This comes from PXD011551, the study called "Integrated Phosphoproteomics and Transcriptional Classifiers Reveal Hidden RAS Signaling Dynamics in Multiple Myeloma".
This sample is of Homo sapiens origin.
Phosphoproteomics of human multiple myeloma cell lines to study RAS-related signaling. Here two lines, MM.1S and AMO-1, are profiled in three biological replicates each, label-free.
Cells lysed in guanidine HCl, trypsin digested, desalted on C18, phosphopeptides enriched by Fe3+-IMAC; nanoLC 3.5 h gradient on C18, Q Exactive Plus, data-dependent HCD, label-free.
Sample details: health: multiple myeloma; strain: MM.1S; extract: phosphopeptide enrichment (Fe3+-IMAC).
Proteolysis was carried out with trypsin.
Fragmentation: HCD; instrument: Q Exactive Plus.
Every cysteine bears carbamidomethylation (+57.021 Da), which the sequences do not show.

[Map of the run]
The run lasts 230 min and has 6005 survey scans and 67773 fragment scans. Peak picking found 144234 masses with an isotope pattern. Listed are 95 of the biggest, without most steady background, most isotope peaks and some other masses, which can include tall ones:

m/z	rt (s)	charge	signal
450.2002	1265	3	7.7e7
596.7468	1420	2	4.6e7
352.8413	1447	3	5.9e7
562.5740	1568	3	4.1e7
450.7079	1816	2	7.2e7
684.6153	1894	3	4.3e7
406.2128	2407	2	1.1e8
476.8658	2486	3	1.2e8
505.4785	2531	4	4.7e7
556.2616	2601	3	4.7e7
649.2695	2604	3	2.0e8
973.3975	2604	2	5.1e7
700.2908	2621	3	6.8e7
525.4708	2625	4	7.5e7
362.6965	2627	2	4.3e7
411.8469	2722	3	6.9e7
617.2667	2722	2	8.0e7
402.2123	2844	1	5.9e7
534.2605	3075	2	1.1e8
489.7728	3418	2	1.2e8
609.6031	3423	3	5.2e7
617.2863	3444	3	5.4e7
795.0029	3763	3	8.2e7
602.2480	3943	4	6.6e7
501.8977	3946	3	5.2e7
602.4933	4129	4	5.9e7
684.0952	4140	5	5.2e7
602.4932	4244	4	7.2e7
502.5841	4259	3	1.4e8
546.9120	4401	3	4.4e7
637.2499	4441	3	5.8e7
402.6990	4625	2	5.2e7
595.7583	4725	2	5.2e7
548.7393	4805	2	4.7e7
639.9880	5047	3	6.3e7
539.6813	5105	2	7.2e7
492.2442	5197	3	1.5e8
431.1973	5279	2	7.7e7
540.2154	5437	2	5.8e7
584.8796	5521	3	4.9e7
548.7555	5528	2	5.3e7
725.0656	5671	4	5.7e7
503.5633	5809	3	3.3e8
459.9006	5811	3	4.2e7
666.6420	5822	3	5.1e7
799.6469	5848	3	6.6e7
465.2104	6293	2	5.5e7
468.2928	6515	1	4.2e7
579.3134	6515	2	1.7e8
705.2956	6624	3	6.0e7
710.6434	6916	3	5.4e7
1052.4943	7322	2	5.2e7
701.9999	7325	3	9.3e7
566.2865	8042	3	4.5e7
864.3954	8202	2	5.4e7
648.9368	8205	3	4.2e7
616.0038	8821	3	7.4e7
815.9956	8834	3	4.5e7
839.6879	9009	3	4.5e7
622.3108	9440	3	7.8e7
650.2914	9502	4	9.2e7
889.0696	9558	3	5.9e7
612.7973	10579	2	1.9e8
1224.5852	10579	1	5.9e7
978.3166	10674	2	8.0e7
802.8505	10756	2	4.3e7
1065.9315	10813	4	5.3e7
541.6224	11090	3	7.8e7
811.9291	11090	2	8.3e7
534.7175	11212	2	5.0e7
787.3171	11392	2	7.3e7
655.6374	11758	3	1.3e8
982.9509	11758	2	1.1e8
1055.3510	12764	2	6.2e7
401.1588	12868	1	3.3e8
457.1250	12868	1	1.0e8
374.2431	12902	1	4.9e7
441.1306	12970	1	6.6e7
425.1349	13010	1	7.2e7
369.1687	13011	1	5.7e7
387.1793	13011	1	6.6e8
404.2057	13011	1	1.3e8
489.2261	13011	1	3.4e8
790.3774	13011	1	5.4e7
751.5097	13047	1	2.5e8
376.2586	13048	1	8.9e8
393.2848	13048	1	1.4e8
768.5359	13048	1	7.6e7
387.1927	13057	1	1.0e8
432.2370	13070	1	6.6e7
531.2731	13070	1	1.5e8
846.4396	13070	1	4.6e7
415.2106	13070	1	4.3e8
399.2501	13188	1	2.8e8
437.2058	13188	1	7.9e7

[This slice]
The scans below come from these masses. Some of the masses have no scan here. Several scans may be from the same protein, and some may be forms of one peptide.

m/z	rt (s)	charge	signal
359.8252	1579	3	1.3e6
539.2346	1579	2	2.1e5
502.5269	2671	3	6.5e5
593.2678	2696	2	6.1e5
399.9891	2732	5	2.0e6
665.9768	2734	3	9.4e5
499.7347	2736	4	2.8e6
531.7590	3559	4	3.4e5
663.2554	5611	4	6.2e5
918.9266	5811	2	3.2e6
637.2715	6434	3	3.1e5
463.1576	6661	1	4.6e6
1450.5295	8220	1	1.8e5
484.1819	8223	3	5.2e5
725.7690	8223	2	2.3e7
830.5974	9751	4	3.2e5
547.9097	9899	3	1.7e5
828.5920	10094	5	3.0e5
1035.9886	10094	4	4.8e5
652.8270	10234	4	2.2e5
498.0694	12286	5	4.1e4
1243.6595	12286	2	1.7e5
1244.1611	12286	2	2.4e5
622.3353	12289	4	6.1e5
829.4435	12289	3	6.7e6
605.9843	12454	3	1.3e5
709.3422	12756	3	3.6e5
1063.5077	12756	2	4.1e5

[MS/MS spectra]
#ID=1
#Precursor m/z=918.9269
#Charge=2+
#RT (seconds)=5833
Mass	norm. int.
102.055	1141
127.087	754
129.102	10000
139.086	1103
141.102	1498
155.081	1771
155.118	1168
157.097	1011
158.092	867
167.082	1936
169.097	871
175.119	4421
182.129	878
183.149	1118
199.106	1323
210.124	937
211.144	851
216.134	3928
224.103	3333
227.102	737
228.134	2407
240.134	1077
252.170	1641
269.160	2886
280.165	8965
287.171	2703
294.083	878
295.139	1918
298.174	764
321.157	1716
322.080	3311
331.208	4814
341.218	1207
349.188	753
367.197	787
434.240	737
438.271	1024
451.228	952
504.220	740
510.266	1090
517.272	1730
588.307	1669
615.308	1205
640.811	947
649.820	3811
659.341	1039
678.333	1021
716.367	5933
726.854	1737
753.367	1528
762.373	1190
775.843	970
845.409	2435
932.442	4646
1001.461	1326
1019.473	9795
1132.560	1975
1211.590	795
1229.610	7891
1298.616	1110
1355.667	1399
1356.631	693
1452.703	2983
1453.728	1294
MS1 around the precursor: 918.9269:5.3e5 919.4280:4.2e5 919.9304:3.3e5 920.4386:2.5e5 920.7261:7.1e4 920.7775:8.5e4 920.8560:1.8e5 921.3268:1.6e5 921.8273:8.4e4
Peak assignments: [(175.12, "y1 +R"), (331.21, "y3 +GV"), (517.27, "y5 +GE"), (588.31, "y6 +A"), (659.34, "y7 +A"), (716.37, "y8 +G"), (845.41, "y9 +E"), (932.44, "y10 +S"), (1019.47, "y11 +S"), (1132.56, "y12 +L"), (1229.61, "y13 +P"), (615.31, "y13++"), (775.84, "y16++ +PGS(+79.97)"), (216.13, "b2 +SK"), (287.17, "b3 +A"), (158.09, "y1-NH3"), (1001.46, "y11-H2O"), (1211.59, "y13-H2O"), (649.82, "y14-H3PO4++"), (678.33, "y15-H3PO4++"), (1452.70, "y16-H3PO4"), (726.85, "y16-H3PO4++"), (762.37, "y17-H3PO4++"), (199.11, "b2-NH3"), (269.16, "b3-H2O"), (367.20, "b4-NH3"), (510.27, "b6-H3PO4"), (127.09, "internal PG-CO"), (129.10, "internal GV-CO"), (141.10, "internal AP-CO"), (155.08, "internal PG"), (157.10, "internal GV"), (169.10, "internal AP"), (183.15, "internal PL-CO"), (211.14, "internal PL"), (280.17, "internal PLS-H2O"), (298.17, "internal PLS"), (322.08, "internal PGS(+79.97)"), (102.06, "immonium E")]
Possible identities:
1. SKAPGS(+79.97)PLSSEGAAGEGVR (secure)

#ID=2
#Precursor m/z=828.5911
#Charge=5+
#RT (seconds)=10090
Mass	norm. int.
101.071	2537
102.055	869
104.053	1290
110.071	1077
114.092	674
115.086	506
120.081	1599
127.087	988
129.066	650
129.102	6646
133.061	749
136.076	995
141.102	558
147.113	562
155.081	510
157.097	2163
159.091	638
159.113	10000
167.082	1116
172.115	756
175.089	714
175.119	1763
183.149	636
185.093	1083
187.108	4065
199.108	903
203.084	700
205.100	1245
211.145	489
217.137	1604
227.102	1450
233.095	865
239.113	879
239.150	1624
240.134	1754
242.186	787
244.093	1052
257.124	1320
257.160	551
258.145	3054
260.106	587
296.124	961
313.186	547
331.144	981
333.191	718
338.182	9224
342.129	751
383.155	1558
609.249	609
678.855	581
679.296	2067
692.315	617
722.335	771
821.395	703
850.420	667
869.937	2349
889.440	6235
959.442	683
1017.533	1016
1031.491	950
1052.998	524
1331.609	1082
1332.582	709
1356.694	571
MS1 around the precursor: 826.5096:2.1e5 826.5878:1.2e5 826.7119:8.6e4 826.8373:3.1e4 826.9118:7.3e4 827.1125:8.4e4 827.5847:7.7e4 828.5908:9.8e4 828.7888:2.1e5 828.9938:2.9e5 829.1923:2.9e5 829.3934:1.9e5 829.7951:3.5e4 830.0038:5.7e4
Peak assignments: [(175.12, "y1 +R"), (338.18, "y2 +Y"), (679.30, "y5 +PED"), (889.44, "y7 +PL"), (1017.53, "y8 +K"), (678.86, "y11++ +PEL"), (187.11, "b2 +SV"), (258.15, "b3 +A"), (869.94, "y15-H3PO4++"), (240.13, "b3-H2O"), (159.11, "a2"), (157.10, "internal PS-CO"), (167.08, "internal PS-H2O"), (175.09, "internal AM-CO"), (183.15, "internal PL-CO"), (185.09, "internal PS"), (199.11, "internal PT"), (203.08, "internal AM"), (211.15, "internal PL"), (227.10, "internal PE"), (242.19, "internal LK"), (244.09, "internal QD"), (257.12, "internal QQ"), (257.16, "internal QK"), (260.11, "internal MQ"), (331.14, "internal AMQ"), (342.13, "internal PED"), (101.07, "immonium Q"), (102.06, "immonium E"), (104.05, "immonium M"), (136.08, "immonium Y")]
Possible identities:
1. SVAMQQKPTAYVRPMDGQDQAPSES(+79.97)PELKPLPEDYR (uncertain)
2. SVAMQQKPTAYVRPMDGQDQAPS(+79.97)ESPELKPLPEDYR (outside chance)
Same sequence; the site is what is uncertain.

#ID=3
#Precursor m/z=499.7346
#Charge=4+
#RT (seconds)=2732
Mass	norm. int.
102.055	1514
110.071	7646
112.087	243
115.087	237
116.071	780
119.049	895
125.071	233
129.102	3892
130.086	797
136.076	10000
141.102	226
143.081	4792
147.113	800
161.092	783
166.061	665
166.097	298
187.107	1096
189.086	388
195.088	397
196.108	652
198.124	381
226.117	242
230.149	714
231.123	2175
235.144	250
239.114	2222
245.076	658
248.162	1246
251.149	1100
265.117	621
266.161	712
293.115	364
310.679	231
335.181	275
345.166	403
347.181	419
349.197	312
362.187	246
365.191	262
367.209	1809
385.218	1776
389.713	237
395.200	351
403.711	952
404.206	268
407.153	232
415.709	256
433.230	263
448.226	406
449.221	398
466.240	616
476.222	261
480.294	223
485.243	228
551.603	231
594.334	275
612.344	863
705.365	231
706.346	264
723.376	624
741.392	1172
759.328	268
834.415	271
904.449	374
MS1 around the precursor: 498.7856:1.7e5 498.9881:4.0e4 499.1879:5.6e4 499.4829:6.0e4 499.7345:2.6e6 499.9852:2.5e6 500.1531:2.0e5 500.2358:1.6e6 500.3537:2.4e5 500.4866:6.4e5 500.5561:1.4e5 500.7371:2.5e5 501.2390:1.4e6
Peak assignments: [(147.11, "y1 +K"), (248.16, "y2 +T"), (385.22, "y3 +H"), (612.34, "y5 +NL"), (741.39, "y6 +E"), (904.45, "y7 +Y"), (335.18, "y8+++ +V"), (189.09, "b2 +TS"), (129.10, "y1-H2O"), (130.09, "y1-NH3"), (230.15, "y2-H2O"), (116.07, "y2-NH3++"), (367.21, "y3-H2O"), (480.29, "y4-H2O"), (594.33, "y5-H2O"), (723.38, "y6-H2O"), (362.19, "y6-H2O++"), (161.09, "a2"), (239.11, "internal HT"), (245.08, "internal ED"), (251.15, "internal LH"), (265.12, "internal YE-CO"), (266.16, "internal KH"), (293.12, "internal YE"), (365.19, "internal NLH"), (395.20, "internal HKE"), (407.15, "internal YEN"), (466.24, "internal NLHT"), (102.06, "immonium E"), (110.07, "immonium H"), (136.08, "immonium Y")]
Possible identities:
1. TSS(+79.97)KHKEDVYENLHTK (probable)
2. TS(+79.97)SKHKEDVYENLHTK (outside chance)
Same sequence; the site is what is uncertain.

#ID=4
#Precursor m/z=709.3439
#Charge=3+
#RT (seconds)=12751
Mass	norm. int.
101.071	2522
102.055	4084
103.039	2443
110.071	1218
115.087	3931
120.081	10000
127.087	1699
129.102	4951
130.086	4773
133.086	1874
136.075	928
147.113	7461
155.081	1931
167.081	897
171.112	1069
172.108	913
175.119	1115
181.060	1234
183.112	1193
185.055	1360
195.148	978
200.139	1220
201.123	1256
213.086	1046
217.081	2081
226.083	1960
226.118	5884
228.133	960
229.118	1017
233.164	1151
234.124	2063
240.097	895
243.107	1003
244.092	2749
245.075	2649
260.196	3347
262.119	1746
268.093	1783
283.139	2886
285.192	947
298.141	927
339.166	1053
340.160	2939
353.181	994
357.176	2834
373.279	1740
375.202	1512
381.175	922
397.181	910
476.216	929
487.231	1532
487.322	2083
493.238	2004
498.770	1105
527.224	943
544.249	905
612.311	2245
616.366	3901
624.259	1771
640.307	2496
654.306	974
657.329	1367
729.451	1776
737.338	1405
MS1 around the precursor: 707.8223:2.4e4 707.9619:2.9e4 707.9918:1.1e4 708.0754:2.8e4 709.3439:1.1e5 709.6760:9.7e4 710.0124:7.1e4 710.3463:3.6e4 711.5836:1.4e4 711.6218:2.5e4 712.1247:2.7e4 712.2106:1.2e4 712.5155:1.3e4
Peak assignments: [(147.11, "y1 +K"), (260.20, "y2 +L"), (373.28, "y3 +L"), (487.32, "y4 +N"), (616.37, "y5 +E"), (729.45, "y6 +I"), (171.11, "b2 +LG"), (657.33, "b6"), (129.10, "y1-H2O"), (130.09, "y1-NH3"), (493.24, "b5-NH3"), (640.31, "b6-NH3"), (283.14, "internal GPQ"), (339.17, "internal IEN-H2O"), (340.16, "internal PQN"), (357.18, "internal IEN"), (375.20, "internal NFI"), (397.18, "internal GPQN"), (487.23, "internal PQNF"), (101.07, "immonium Q"), (102.06, "immonium E"), (120.08, "immonium F")]
Possible identities:
1. LGPQNFIDET(+79.97)SDIENLLK (uncertain)
2. LGPQNFIDETS(+79.97)DIENLLK (uncertain)
Same sequence; the site is what is uncertain.

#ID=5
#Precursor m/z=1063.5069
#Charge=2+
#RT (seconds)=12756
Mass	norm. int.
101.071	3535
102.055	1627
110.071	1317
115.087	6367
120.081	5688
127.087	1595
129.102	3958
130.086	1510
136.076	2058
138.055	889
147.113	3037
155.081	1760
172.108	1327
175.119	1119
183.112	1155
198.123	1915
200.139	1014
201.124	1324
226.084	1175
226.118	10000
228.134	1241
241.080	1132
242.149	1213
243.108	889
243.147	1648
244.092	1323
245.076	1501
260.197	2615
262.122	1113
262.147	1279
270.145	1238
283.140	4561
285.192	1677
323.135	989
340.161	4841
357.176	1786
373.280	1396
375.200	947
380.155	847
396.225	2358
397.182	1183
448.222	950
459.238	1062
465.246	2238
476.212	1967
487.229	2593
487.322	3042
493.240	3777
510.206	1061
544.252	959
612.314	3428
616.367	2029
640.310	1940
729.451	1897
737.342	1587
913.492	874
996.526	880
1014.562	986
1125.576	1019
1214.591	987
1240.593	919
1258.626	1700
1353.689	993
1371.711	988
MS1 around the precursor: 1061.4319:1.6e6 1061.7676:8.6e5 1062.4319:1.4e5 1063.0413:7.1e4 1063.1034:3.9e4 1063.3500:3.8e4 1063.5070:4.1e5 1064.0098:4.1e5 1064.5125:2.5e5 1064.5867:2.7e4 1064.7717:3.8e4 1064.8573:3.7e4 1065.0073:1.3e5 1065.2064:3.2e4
Peak assignments: [(147.11, "y1 +K"), (260.20, "y2 +L"), (373.28, "y3 +L"), (487.32, "y4 +N"), (616.37, "y5 +E"), (729.45, "y6 +I"), (396.23, "b4"), (129.10, "y1-H2O"), (130.09, "y1-NH3"), (913.49, "y8-H3PO4"), (1258.63, "y11-H3PO4"), (1371.71, "y12-H3PO4"), (493.24, "b5-NH3"), (640.31, "b6-NH3"), (283.14, "internal GPQ"), (340.16, "internal PQN"), (357.18, "internal IEN"), (375.20, "internal NFI"), (397.18, "internal GPQN"), (487.23, "internal PQNF"), (101.07, "immonium Q"), (102.06, "immonium E"), (120.08, "immonium F")]
Possible identities:
1. LGPQNFIDETS(+79.97)DIENLLK (favoured)
2. LGPQNFIDET(+79.97)SDIENLLK (outside chance)
Same sequence; the site is what is uncertain.

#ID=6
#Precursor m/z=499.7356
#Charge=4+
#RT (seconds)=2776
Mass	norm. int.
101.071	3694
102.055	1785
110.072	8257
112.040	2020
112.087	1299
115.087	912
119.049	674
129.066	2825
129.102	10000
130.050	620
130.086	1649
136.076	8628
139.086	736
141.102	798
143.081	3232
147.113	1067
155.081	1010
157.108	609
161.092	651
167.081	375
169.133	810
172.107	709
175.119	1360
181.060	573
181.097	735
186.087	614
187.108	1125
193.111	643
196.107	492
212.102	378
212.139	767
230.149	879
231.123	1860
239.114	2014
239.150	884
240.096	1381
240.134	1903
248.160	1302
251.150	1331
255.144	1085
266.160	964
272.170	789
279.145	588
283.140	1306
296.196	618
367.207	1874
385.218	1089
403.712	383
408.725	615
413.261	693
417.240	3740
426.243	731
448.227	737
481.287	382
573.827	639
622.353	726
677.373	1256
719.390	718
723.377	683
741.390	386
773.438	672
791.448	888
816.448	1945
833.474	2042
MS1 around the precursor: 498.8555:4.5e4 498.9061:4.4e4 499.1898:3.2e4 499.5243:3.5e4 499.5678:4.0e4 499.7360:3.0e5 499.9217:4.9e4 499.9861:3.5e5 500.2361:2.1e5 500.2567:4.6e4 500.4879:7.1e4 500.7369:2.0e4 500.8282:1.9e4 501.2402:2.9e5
Peak assignments: [(147.11, "y1 +K"), (248.16, "y2 +T"), (385.22, "y3 +H"), (193.11, "y3++"), (741.39, "y6 +ENL"), (181.10, "b5+++"), (129.10, "y1-H2O"), (130.09, "y1-NH3"), (230.15, "y2-H2O"), (367.21, "y3-H2O"), (723.38, "y6-H2O"), (161.09, "a2"), (481.29, "internal SKHK"), (102.06, "immonium E"), (110.07, "immonium H"), (136.08, "immonium Y")]
Possible identities:
1. TSSKHKEDVY(+79.97)ENLHTK (uncertain)
2. TSS(+79.97)KHKEDVYENLHTK (outside chance)
3. TS(+79.97)SKHKEDVYENLHTK (outside chance)
4. T(+79.97)SSKHKEDVYENLHTK (outside chance)
Same sequence; the site is what is uncertain.

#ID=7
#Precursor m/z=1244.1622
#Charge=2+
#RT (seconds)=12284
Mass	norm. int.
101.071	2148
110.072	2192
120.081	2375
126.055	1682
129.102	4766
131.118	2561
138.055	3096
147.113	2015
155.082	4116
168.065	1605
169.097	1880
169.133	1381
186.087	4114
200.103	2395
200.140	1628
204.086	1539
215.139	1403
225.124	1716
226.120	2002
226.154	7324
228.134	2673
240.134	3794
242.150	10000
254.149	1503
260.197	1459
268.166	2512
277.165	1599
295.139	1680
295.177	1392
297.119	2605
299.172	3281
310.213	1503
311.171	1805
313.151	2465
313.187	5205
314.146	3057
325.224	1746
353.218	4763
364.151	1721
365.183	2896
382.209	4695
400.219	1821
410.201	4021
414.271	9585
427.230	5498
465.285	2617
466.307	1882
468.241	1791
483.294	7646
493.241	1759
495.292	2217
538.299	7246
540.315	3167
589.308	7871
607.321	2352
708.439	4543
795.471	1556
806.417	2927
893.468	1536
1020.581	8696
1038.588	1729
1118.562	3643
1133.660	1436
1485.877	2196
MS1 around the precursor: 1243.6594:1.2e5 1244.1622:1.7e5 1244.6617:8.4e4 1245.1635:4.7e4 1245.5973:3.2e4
Peak assignments: [(147.11, "y1 +K"), (260.20, "y2 +L"), (414.27, "y4 +PG"), (806.42, "y7 +PKS(+79.97)"), (1118.56, "y11"), (242.15, "b2 +LQ"), (313.19, "b3 +A"), (427.23, "b4 +N"), (540.32, "b5 +L"), (129.10, "y1-H2O"), (483.29, "y5-H3PO4"), (708.44, "y7-H3PO4"), (795.47, "y8-H3PO4"), (1020.58, "y11-H3PO4"), (1133.66, "y12-H3PO4"), (607.32, "y12-H2O++"), (1485.88, "y16-H3PO4"), (225.12, "b2-NH3"), (295.18, "b3-H2O"), (410.20, "b4-NH3"), (155.08, "internal PG"), (169.10, "internal PA"), (186.09, "internal AN"), (200.10, "internal QA"), (200.14, "internal NL-CO"), (215.14, "internal LT"), (226.12, "internal PGA"), (226.15, "internal PK"), (228.13, "internal NL"), (240.13, "internal PAA"), (268.17, "internal LPG"), (299.17, "internal ANL"), (313.15, "internal PGAS"), (314.15, "internal QAN"), (353.22, "internal PAAL"), (364.15, "internal TFD"), (400.22, "internal ANLT"), (538.30, "internal PGASPK"), (101.07, "immonium Q"), (120.08, "immonium F")]
Possible identities:
1. LQANLTFDPAALLPGASPKS(+79.97)PGLK at M+1 (secure)

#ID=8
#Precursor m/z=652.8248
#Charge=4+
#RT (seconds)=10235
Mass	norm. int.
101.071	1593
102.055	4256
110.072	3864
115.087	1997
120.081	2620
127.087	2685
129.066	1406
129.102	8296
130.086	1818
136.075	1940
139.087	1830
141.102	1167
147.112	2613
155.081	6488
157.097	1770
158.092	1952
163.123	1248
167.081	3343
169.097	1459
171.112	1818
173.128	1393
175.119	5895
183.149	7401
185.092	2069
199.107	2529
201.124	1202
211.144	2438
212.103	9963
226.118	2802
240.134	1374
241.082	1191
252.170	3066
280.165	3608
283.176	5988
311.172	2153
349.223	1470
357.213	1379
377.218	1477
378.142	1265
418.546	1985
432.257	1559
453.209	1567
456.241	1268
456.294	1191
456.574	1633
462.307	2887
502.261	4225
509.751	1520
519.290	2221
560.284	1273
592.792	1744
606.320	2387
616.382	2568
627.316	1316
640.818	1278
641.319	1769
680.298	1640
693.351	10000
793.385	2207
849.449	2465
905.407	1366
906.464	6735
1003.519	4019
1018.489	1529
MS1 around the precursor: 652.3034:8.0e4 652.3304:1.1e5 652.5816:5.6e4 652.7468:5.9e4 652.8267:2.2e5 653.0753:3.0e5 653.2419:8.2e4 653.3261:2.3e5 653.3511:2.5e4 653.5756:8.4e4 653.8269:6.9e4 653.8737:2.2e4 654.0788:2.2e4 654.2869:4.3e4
Peak assignments: [(175.12, "y1 +R"), (432.26, "y4 +GLS"), (519.29, "y5 +S"), (606.32, "y6 +S"), (693.35, "y7 +S"), (849.45, "y9 +GV"), (906.46, "y10 +G"), (1003.52, "y11 +P"), (502.26, "y11++"), (211.14, "b2 +LP"), (793.39, "b8"), (1018.49, "b10 +PQ"), (509.75, "b10++"), (158.09, "y1-NH3"), (183.15, "a2"), (212.10, "internal PGG"), (311.17, "internal PGGV"), (378.14, "internal PIS(+79.97)"), (101.07, "immonium Q"), (110.07, "immonium H")]
Possible identities:
1. LPTTDGAHPQPIS(+79.97)PIPGGVSSSGLSR (probable)

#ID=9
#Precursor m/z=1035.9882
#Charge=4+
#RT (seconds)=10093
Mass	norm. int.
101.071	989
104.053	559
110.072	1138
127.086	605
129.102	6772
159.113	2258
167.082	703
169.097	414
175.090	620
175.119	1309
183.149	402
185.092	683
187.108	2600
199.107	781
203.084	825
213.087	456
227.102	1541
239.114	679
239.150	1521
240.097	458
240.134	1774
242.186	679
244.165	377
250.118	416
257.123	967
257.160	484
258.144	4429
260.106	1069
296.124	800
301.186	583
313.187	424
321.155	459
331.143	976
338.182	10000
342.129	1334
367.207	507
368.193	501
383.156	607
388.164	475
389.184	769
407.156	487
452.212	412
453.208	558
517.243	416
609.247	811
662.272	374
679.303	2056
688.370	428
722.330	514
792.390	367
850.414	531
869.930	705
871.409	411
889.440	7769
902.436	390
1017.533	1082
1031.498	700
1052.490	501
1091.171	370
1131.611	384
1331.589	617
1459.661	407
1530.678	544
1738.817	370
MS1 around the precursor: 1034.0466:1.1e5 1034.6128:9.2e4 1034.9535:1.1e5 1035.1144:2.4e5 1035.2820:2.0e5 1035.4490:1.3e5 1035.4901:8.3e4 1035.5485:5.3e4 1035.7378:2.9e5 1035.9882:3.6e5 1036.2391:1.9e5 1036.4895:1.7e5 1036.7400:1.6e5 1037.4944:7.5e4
Peak assignments: [(175.12, "y1 +R"), (338.18, "y2 +Y"), (453.21, "y3 +D"), (679.30, "y5 +PE"), (792.39, "y6 +L"), (889.44, "y7 +P"), (1017.53, "y8 +K"), (187.11, "b2 +SV"), (258.14, "b3 +A"), (389.18, "b4 +M"), (517.24, "b5 +Q"), (1052.49, "b19++"), (321.16, "y2-NH3"), (662.27, "y5-NH3"), (869.93, "y15-H3PO4++"), (1738.82, "y30-H2O++"), (169.10, "b2-H2O"), (240.13, "b3-H2O"), (159.11, "a2"), (167.08, "internal PS-H2O"), (175.09, "internal AM-CO"), (185.09, "internal PS"), (199.11, "internal PT"), (203.08, "internal AM"), (227.10, "internal PE"), (242.19, "internal LK"), (257.12, "internal QQ"), (257.16, "internal QK"), (260.11, "internal MQ"), (331.14, "internal AMQ"), (342.13, "internal PED"), (388.16, "internal MQQ"), (101.07, "immonium Q"), (104.05, "immonium M")]
Possible identities:
1. SVAMQQKPTAYVRPMDGQDQAPSES(+79.97)PELKPLPEDYR at M+2 (favoured)
2. SVAMQQKPTAYVRPMDGQDQAPS(+79.97)ESPELKPLPEDYR at M+2 (outside chance)
Same sequence; the site is what is uncertain.

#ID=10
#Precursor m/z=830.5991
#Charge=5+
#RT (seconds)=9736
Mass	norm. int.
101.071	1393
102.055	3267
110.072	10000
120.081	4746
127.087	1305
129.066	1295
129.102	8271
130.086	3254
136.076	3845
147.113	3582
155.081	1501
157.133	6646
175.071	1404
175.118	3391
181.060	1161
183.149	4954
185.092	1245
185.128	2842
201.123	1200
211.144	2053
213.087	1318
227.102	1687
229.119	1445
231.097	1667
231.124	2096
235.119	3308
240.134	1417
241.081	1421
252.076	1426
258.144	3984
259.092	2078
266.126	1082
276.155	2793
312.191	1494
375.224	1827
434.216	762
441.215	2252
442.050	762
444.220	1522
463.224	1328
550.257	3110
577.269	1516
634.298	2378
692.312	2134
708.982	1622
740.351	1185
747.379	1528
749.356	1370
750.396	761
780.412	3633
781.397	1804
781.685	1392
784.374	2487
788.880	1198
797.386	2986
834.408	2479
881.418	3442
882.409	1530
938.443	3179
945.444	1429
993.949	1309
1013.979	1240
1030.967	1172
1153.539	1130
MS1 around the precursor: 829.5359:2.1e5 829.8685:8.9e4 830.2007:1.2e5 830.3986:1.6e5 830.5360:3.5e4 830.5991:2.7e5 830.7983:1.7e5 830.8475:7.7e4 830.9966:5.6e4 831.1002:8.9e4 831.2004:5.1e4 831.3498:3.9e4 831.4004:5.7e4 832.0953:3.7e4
Peak assignments: [(175.12, "y1 +R"), (463.22, "y5"), (550.26, "y6 +S"), (784.37, "y8 +PH"), (881.42, "y9 +P"), (441.22, "y9++"), (938.44, "y10 +G"), (1153.54, "y12 +SQ"), (577.27, "y12++"), (692.31, "y14++ +TE"), (797.39, "y16++ +PL"), (185.13, "b2 +AL"), (993.95, "b18++"), (740.35, "y15-NH3++"), (788.88, "y16-NH3++"), (157.13, "a2"), (240.13, "internal LSG-H2O"), (258.14, "internal LSG"), (312.19, "internal PLT"), (101.07, "immonium Q"), (102.06, "immonium E"), (110.07, "immonium H"), (120.08, "immonium F")]
Possible identities:
1. ALSGPEPAKDNVEDRT(+79.97)PEHFALVPLTESQGPPHSGSGSR at M+2 (uncertain)
2. ALS(+79.97)GPEPAKDNVEDRTPEHFALVPLTESQGPPHSGSGSR at M+2 (outside chance)
3. ALS(+79.97)GPEPAKDN(+0.98)VEDRTPEHFALVPLTESQGPPHSGSGSR at M+1 (outside chance)

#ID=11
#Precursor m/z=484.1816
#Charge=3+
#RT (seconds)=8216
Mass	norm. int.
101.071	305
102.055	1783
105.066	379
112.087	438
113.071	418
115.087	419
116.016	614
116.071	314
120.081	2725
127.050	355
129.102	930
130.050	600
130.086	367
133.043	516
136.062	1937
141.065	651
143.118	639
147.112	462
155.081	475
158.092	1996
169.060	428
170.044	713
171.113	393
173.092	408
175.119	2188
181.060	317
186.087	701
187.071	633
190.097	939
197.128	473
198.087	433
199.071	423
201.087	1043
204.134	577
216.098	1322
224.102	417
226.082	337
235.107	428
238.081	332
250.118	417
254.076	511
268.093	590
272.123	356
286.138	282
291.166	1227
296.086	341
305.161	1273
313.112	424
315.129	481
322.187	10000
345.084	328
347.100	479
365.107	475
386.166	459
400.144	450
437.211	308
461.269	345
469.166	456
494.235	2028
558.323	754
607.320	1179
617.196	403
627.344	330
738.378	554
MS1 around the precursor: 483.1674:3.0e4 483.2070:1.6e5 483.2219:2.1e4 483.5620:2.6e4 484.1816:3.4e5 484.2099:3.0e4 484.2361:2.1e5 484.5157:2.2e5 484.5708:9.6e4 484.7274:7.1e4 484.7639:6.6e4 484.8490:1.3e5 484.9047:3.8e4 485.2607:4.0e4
Peak assignments: [(175.12, "y1 +R"), (322.19, "y2 +F"), (437.21, "y3 +D"), (494.24, "y4 +G"), (607.32, "y5 +L"), (216.10, "b2 +SQ"), (158.09, "y1-NH3"), (305.16, "y2-NH3"), (198.09, "b2-H2O"), (199.07, "b2-NH3"), (400.14, "b4-H3PO4"), (617.20, "b6-H3PO4"), (143.12, "internal LG-CO"), (169.06, "internal GE-H2O"), (171.11, "internal LG"), (187.07, "internal GE"), (286.14, "internal LGD"), (347.10, "internal CGE"), (101.07, "immonium Q"), (102.06, "immonium E"), (112.09, "immonium R-NH3"), (120.08, "immonium F"), (133.04, "immonium C(cam)")]
Possible identities:
1. SQS(+79.97)DCGELGDFR (secure)

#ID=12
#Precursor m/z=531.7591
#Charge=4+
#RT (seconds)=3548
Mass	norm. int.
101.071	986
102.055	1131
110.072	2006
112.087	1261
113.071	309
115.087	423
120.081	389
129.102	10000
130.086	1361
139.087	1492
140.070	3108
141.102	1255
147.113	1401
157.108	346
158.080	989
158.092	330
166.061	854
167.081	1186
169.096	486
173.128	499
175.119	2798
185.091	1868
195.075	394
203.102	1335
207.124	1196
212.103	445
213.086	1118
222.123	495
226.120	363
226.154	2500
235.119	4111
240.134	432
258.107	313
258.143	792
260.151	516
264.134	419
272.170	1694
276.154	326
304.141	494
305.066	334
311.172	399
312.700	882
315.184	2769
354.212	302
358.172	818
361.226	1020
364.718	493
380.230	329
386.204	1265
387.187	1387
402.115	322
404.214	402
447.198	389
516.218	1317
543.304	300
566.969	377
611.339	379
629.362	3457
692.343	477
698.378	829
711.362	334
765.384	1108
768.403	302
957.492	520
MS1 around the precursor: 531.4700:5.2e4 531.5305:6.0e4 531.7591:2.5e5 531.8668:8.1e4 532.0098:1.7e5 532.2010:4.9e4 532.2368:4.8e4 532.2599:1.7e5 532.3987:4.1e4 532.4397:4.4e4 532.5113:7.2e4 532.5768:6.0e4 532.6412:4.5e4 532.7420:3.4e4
Peak assignments: [(147.11, "y1 +K"), (276.15, "y2 +E"), (404.21, "y3 +Q"), (629.36, "y5 +PK"), (315.18, "y5++"), (364.72, "y6++ +V"), (957.49, "y9 +GGD"), (543.30, "y10++ +K"), (698.38, "y14++"), (129.10, "y1-H2O"), (130.09, "y1-NH3"), (258.14, "y2-H2O"), (386.20, "y3-H2O"), (387.19, "y3-NH3"), (213.09, "b2-H2O"), (447.20, "b4-H2O"), (102.06, "a1"), (203.10, "a2"), (212.10, "internal PGG"), (311.17, "internal PGGV"), (354.21, "internal PKQ"), (358.17, "internal KGGD"), (402.12, "internal PHS(+79.97)"), (101.07, "immonium Q"), (110.07, "immonium H")]
Possible identities:
1. ETPHS(+79.97)PPGGVKGGDVPKQEK (uncertain)
2. ET(+79.97)PHSPPGGVKGGDVPKQEK (outside chance)
Same sequence; the site is what is uncertain.

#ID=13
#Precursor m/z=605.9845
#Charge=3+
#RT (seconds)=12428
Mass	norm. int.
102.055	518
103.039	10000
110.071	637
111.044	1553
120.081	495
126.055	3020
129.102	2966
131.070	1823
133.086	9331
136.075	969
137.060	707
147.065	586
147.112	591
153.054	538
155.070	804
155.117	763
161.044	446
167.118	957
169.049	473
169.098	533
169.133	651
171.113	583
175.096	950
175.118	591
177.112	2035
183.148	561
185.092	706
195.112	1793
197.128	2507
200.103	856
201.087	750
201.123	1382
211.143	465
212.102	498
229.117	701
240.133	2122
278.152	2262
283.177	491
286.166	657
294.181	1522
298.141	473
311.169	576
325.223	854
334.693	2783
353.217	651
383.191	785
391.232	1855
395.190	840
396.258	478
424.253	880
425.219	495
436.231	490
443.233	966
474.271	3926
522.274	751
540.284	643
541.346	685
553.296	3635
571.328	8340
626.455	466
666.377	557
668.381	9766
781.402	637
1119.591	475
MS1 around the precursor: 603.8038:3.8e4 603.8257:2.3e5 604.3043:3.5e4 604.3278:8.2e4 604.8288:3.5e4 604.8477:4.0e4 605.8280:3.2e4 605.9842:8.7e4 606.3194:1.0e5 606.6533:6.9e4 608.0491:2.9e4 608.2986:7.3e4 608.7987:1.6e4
Peak assignments: [(147.11, "y1 +K"), (278.15, "y2 +M"), (474.27, "y4 +PV"), (571.33, "y5 +P"), (286.17, "y5++"), (668.38, "y6 +P"), (334.69, "y6++"), (171.11, "b2 +LG"), (129.10, "y1-H2O"), (240.13, "b3-H3PO4"), (353.22, "b4-H3PO4"), (424.25, "b5-H3PO4"), (553.30, "b6-H3PO4"), (666.38, "b7-H3PO4"), (781.40, "b8-H3PO4"), (294.18, "internal VPP"), (391.23, "internal VPPP"), (425.22, "internal PPVM"), (522.27, "internal PPPVM"), (102.06, "immonium E")]
Possible identities:
1. LGS(+79.97)IAEIDLGVPPPVMK (secure)

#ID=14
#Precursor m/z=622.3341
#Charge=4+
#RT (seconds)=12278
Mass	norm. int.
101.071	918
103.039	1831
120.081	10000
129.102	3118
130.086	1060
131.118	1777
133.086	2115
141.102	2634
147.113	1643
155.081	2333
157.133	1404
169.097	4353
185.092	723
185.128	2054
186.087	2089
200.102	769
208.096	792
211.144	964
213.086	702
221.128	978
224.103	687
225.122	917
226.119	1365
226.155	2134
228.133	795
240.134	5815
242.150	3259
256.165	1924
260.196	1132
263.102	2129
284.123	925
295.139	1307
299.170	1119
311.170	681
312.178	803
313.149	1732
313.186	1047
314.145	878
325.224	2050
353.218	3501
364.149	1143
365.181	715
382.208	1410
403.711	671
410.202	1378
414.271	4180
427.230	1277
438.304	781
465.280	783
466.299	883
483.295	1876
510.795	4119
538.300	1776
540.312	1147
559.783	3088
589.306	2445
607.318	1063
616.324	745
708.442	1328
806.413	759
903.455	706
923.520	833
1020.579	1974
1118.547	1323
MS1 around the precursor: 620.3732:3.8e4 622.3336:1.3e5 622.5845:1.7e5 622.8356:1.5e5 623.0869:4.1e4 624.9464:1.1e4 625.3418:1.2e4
Peak assignments: [(147.11, "y1 +K"), (260.20, "y2 +L"), (414.27, "y4 +PG"), (806.41, "y7 +PKS(+79.97)"), (403.71, "y7++"), (1118.55, "y11"), (559.78, "y11++"), (616.32, "y12++ +L"), (242.15, "b2 +LQ"), (313.19, "b3 +A"), (427.23, "b4 +N"), (540.31, "b5 +L"), (903.46, "b8 +TFD"), (129.10, "y1-H2O"), (130.09, "y1-NH3"), (483.30, "y5-H3PO4"), (708.44, "y7-H3PO4"), (923.52, "y10-H3PO4"), (1020.58, "y11-H3PO4"), (510.80, "y11-H3PO4++"), (607.32, "y12-H2O++"), (225.12, "b2-NH3"), (410.20, "b4-NH3"), (141.10, "internal PA-CO"), (155.08, "internal PG"), (157.13, "internal AL-CO"), (169.10, "internal PA"), (185.09, "internal SP"), (185.13, "internal AL"), (186.09, "internal AN"), (200.10, "internal QA"), (211.14, "internal LP"), (213.09, "internal DP"), (226.12, "internal PGA"), (226.16, "internal PK"), (228.13, "internal NL"), (240.13, "internal PAA"), (256.17, "internal AAL"), (263.10, "internal FD"), (284.12, "internal DPA"), (299.17, "internal ANL"), (313.15, "internal PGAS"), (314.15, "internal QAN"), (353.22, "internal PAAL"), (364.15, "internal TFD"), (466.30, "internal PAALL"), (538.30, "internal PGASPK"), (101.07, "immonium Q"), (120.08, "immonium F")]
Possible identities:
1. LQANLTFDPAALLPGASPKS(+79.97)PGLK (secure)

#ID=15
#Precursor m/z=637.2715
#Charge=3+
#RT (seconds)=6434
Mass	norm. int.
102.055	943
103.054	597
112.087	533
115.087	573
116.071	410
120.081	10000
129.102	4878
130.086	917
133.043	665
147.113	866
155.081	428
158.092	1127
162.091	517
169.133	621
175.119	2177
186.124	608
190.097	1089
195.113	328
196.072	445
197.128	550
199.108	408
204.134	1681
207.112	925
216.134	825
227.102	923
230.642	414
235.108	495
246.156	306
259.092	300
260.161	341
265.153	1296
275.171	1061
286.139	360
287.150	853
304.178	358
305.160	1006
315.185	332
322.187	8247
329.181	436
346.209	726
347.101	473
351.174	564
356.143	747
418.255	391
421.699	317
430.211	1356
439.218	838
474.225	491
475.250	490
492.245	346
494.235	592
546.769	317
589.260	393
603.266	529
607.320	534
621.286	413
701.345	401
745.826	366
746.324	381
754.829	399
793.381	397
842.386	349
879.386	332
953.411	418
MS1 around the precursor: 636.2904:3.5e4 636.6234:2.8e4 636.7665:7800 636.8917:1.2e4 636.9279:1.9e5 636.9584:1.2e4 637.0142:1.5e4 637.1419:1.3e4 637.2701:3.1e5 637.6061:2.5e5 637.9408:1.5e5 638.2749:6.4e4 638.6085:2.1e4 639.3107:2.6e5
Against scan 11, the neutral mass is about 459.27 Da heavier. Shared peaks include scan 11's y1, y2, y4 and y5.
Peak assignments: [(175.12, "y1 +R"), (322.19, "y2 +F"), (494.24, "y4 +GD"), (607.32, "y5 +L"), (793.38, "y7 +GE"), (953.41, "y8 +C"), (304.18, "b2 +FR"), (230.64, "b3++ +R"), (158.09, "y1-NH3"), (305.16, "y2-NH3"), (754.83, "y13-H3PO4++"), (287.15, "b2-NH3"), (265.15, "b4-H3PO4++"), (329.18, "b5-H3PO4++"), (430.21, "b7-H3PO4++"), (745.83, "b13-H3PO4++"), (286.14, "internal LGD"), (347.10, "internal CGE"), (102.06, "immonium E"), (112.09, "immonium R-NH3"), (120.08, "immonium F"), (133.04, "immonium C(cam)"), (746.32, "b13-H3PO4++ iso1")]
Possible identities:
1. FRRS(+79.97)QSDCGELGDFR (secure)

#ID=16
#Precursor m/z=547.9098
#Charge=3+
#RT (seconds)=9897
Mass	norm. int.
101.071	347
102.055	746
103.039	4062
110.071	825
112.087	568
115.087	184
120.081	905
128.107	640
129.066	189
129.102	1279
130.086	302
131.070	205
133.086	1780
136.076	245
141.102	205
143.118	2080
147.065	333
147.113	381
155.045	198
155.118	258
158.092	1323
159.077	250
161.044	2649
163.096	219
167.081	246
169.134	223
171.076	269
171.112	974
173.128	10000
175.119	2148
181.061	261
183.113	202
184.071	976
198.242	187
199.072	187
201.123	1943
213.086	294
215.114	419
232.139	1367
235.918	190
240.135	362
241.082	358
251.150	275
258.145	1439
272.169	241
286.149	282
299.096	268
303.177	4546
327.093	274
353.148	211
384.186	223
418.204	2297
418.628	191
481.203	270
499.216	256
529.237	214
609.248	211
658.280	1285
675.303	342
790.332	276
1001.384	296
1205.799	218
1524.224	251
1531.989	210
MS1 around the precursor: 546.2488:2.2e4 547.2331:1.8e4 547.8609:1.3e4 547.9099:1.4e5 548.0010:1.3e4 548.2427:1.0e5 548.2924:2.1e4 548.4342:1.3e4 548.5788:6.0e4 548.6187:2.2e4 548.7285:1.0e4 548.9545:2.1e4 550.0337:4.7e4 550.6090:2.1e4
Peak assignments: [(175.12, "y1 +R"), (232.14, "y2 +G"), (303.18, "y3 +A"), (418.20, "y4 +D"), (675.30, "y6 +QE"), (790.33, "y7 +D"), (481.20, "y14+++"), (201.12, "b2 +SL"), (258.15, "b3 +G"), (158.09, "y1-NH3"), (215.11, "y2-NH3"), (286.15, "y3-NH3"), (529.24, "y5-H2O"), (658.28, "y6-NH3"), (183.11, "b2-H2O"), (240.14, "b3-H2O"), (173.13, "a2"), (129.07, "internal AG"), (143.12, "internal LG-CO"), (171.11, "internal LG"), (101.07, "immonium Q"), (102.06, "immonium E"), (112.09, "immonium R-NH3")]
Possible identities:
1. SLGLSLS(+79.97)GGDQEDAGR (favoured)
2. SLGLS(+79.97)LSGGDQEDAGR (outside chance)
Same sequence; the site is what is uncertain.

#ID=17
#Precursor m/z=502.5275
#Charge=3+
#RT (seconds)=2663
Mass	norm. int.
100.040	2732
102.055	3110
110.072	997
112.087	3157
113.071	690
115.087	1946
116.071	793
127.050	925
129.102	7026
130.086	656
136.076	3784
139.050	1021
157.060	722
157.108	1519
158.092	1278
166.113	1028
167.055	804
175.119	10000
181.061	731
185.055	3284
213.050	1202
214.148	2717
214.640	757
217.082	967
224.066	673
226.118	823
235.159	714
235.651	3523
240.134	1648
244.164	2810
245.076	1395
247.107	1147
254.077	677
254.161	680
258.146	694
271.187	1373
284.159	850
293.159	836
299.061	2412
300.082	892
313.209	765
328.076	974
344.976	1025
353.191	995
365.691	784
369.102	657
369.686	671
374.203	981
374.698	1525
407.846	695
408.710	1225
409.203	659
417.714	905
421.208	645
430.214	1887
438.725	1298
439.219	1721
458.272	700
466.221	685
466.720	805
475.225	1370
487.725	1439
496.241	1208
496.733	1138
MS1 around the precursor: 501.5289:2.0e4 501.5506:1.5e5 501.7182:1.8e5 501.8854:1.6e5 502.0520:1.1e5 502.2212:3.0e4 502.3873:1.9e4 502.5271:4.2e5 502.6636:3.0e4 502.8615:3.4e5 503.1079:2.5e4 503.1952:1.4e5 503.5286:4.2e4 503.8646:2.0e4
Peak assignments: [(175.12, "y1 +R"), (166.11, "y2++ +R"), (244.16, "y3++ +R"), (100.04, "b1 +(+42.01)-G"), (157.11, "y1-H2O"), (158.09, "y1-NH3"), (313.21, "y2-H2O"), (235.65, "y3-NH3++"), (293.16, "y4-NH3++"), (102.06, "immonium E"), (112.09, "immonium R-NH3"), (136.08, "immonium Y")]
Possible identities:
1. (+42.01)-GDSDDEY(+79.97)DRRR (uncertain)
2. (+42.01)-GDS(+79.97)DDEYDRRR (outside chance)
Same sequence; the site is what is uncertain.

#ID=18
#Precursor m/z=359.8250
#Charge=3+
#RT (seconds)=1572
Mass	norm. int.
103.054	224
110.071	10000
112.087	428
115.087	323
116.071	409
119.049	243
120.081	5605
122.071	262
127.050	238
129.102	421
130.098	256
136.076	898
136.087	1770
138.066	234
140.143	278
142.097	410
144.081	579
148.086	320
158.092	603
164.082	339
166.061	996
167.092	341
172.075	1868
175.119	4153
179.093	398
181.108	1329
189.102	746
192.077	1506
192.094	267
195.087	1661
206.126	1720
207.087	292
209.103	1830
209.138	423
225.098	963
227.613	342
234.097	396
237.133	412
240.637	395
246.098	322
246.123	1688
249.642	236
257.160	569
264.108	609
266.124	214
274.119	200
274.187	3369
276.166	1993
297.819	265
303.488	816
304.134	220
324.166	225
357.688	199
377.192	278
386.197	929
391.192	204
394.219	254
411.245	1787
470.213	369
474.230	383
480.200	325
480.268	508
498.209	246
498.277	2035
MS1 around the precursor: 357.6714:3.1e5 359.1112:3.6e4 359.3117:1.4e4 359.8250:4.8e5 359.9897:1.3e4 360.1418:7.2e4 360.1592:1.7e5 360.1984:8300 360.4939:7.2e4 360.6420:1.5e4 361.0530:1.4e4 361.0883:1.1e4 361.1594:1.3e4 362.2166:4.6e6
Peak assignments: [(175.12, "y1 +R"), (274.19, "y2 +V"), (411.25, "y3 +H"), (206.13, "y3++"), (498.28, "y4 +S"), (249.64, "y4++"), (209.10, "b2 +AH"), (266.12, "b3 +G"), (158.09, "y1-NH3"), (257.16, "y2-NH3"), (394.22, "y3-NH3"), (480.27, "y4-H2O"), (240.64, "y4-H2O++"), (357.69, "y6-H3PO4++"), (386.20, "y7-H3PO4++"), (181.11, "a2"), (167.09, "internal HG-CO"), (195.09, "internal HG"), (207.09, "internal SH-H2O"), (209.14, "internal HV-CO"), (225.10, "internal SH"), (237.13, "internal HV"), (324.17, "internal SHV"), (110.07, "immonium H"), (112.09, "immonium R-NH3"), (120.08, "immonium F")]
Possible identities:
1. AHGS(+79.97)FSHVR (secure)

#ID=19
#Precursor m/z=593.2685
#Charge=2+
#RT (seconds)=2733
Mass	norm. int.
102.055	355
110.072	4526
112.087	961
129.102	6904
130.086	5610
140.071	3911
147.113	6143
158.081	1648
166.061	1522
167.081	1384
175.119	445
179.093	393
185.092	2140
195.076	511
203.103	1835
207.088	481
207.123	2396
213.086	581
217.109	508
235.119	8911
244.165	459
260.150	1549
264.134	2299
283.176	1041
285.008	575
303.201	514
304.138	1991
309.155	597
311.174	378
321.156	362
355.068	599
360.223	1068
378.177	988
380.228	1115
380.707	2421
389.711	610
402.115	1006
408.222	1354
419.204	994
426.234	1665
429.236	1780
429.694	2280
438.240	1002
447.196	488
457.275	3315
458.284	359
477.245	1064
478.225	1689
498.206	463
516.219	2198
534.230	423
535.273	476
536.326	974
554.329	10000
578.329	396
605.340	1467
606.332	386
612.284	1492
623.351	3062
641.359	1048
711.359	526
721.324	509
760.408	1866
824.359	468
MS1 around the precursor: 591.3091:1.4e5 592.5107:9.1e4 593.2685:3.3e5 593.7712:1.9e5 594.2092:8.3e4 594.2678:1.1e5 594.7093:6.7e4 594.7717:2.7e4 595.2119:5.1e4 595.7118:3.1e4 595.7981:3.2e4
Peak assignments: [(147.11, "y1 +K"), (303.20, "y3 +GV"), (360.22, "y4 +G"), (457.28, "y5 +P"), (554.33, "y6 +P"), (721.32, "y7 +S(+79.97)"), (429.69, "y8++ +H"), (478.23, "y9++ +P"), (129.10, "y1-H2O"), (130.09, "y1-NH3"), (623.35, "y7-H3PO4"), (760.41, "y8-H3PO4"), (380.71, "y8-H3PO4++"), (429.24, "y9-H3PO4++"), (213.09, "b2-H2O"), (447.20, "b4-H2O"), (534.23, "b5-H3PO4"), (102.06, "a1"), (203.10, "a2"), (207.12, "internal PH-CO"), (235.12, "internal PH"), (309.16, "internal PPGG"), (402.12, "internal PHS(+79.97)"), (408.22, "internal PPGGV"), (110.07, "immonium H")]
Possible identities:
1. ETPHS(+79.97)PPGGVK (secure)

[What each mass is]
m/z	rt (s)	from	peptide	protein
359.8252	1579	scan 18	AHGS(+79.97)FSHVR	EHBP1L1
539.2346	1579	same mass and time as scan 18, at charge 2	AHGS(+79.97)FSHVR	EHBP1L1
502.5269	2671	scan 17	(+42.01)-GDSDDEY(+79.97)DRRR (site uncertain)	SRRT
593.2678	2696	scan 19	ETPHS(+79.97)PPGGVK	RCSD1
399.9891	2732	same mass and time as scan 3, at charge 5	TSS(+79.97)KHKEDVYENLHTK (site uncertain)	PTPN6
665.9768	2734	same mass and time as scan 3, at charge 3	TSS(+79.97)KHKEDVYENLHTK (site uncertain)	PTPN6
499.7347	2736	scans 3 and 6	TSS(+79.97)KHKEDVYENLHTK (site uncertain)	PTPN6
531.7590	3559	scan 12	ETPHS(+79.97)PPGGVKGGDVPKQEK (site uncertain)	RCSD1
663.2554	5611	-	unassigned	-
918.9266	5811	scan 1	SKAPGS(+79.97)PLSSEGAAGEGVR	RCSD1
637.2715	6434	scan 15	FRRS(+79.97)QSDCGELGDFR	RCSD1
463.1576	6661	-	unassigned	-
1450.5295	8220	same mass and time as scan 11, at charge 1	SQS(+79.97)DCGELGDFR	RCSD1
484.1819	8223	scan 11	SQS(+79.97)DCGELGDFR	RCSD1
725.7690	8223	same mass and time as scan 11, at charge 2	SQS(+79.97)DCGELGDFR	RCSD1
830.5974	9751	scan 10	ALSGPEPAKDNVEDRT(+79.97)PEHFALVPLTESQGPPHSGSGSR at M+2 (modification uncertain)	AFF1
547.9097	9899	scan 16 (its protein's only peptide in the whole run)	SLGLSLS(+79.97)GGDQEDAGR (site uncertain)	NAGK (rests on one peptide)
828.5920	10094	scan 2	SVAMQQKPTAYVRPMDGQDQAPSES(+79.97)PELKPLPEDYR (site uncertain)	AFF1
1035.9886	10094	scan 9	SVAMQQKPTAYVRPMDGQDQAPSES(+79.97)PELKPLPEDYR at M+2 (site uncertain)	AFF1
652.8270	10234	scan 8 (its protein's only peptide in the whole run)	LPTTDGAHPQPIS(+79.97)PIPGGVSSSGLSR	ESAM (rests on one peptide)
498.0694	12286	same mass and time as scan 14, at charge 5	LQANLTFDPAALLPGASPKS(+79.97)PGLK	RCSD1
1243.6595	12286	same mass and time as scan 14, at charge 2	LQANLTFDPAALLPGASPKS(+79.97)PGLK	RCSD1
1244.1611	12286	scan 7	LQANLTFDPAALLPGASPKS(+79.97)PGLK at M+1	RCSD1
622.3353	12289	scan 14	LQANLTFDPAALLPGASPKS(+79.97)PGLK	RCSD1
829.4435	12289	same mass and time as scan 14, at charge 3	LQANLTFDPAALLPGASPKS(+79.97)PGLK	RCSD1
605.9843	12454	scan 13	LGS(+79.97)IAEIDLGVPPPVMK	SRRT
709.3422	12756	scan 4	LGPQNFIDET(+79.97)SDIENLLK (site uncertain)	BMS1
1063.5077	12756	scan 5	LGPQNFIDETS(+79.97)DIENLLK (site uncertain)	BMS1

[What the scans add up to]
- Scans 1, 7, 11, 12, 14, 15 and 19: 6 peptides of CapZ-interacting protein (RCSD1, Q6JBY9). These scans cover residues 89-112, 174-188, 211-229 and 347-366 of its 416 residues.
- Scans 2, 9 and 10: 2 peptides of AF4/FMR2 family member 1 (AFF1, P51825). These scans cover residues 283-318 and 682-720 of its 1210 residues.
- Scans 13 and 17: 2 peptides of Serrate RNA effector molecule homolog (SRRT, Q9BXP5). These scans cover residues 2-12 and 134-150 of its 876 residues.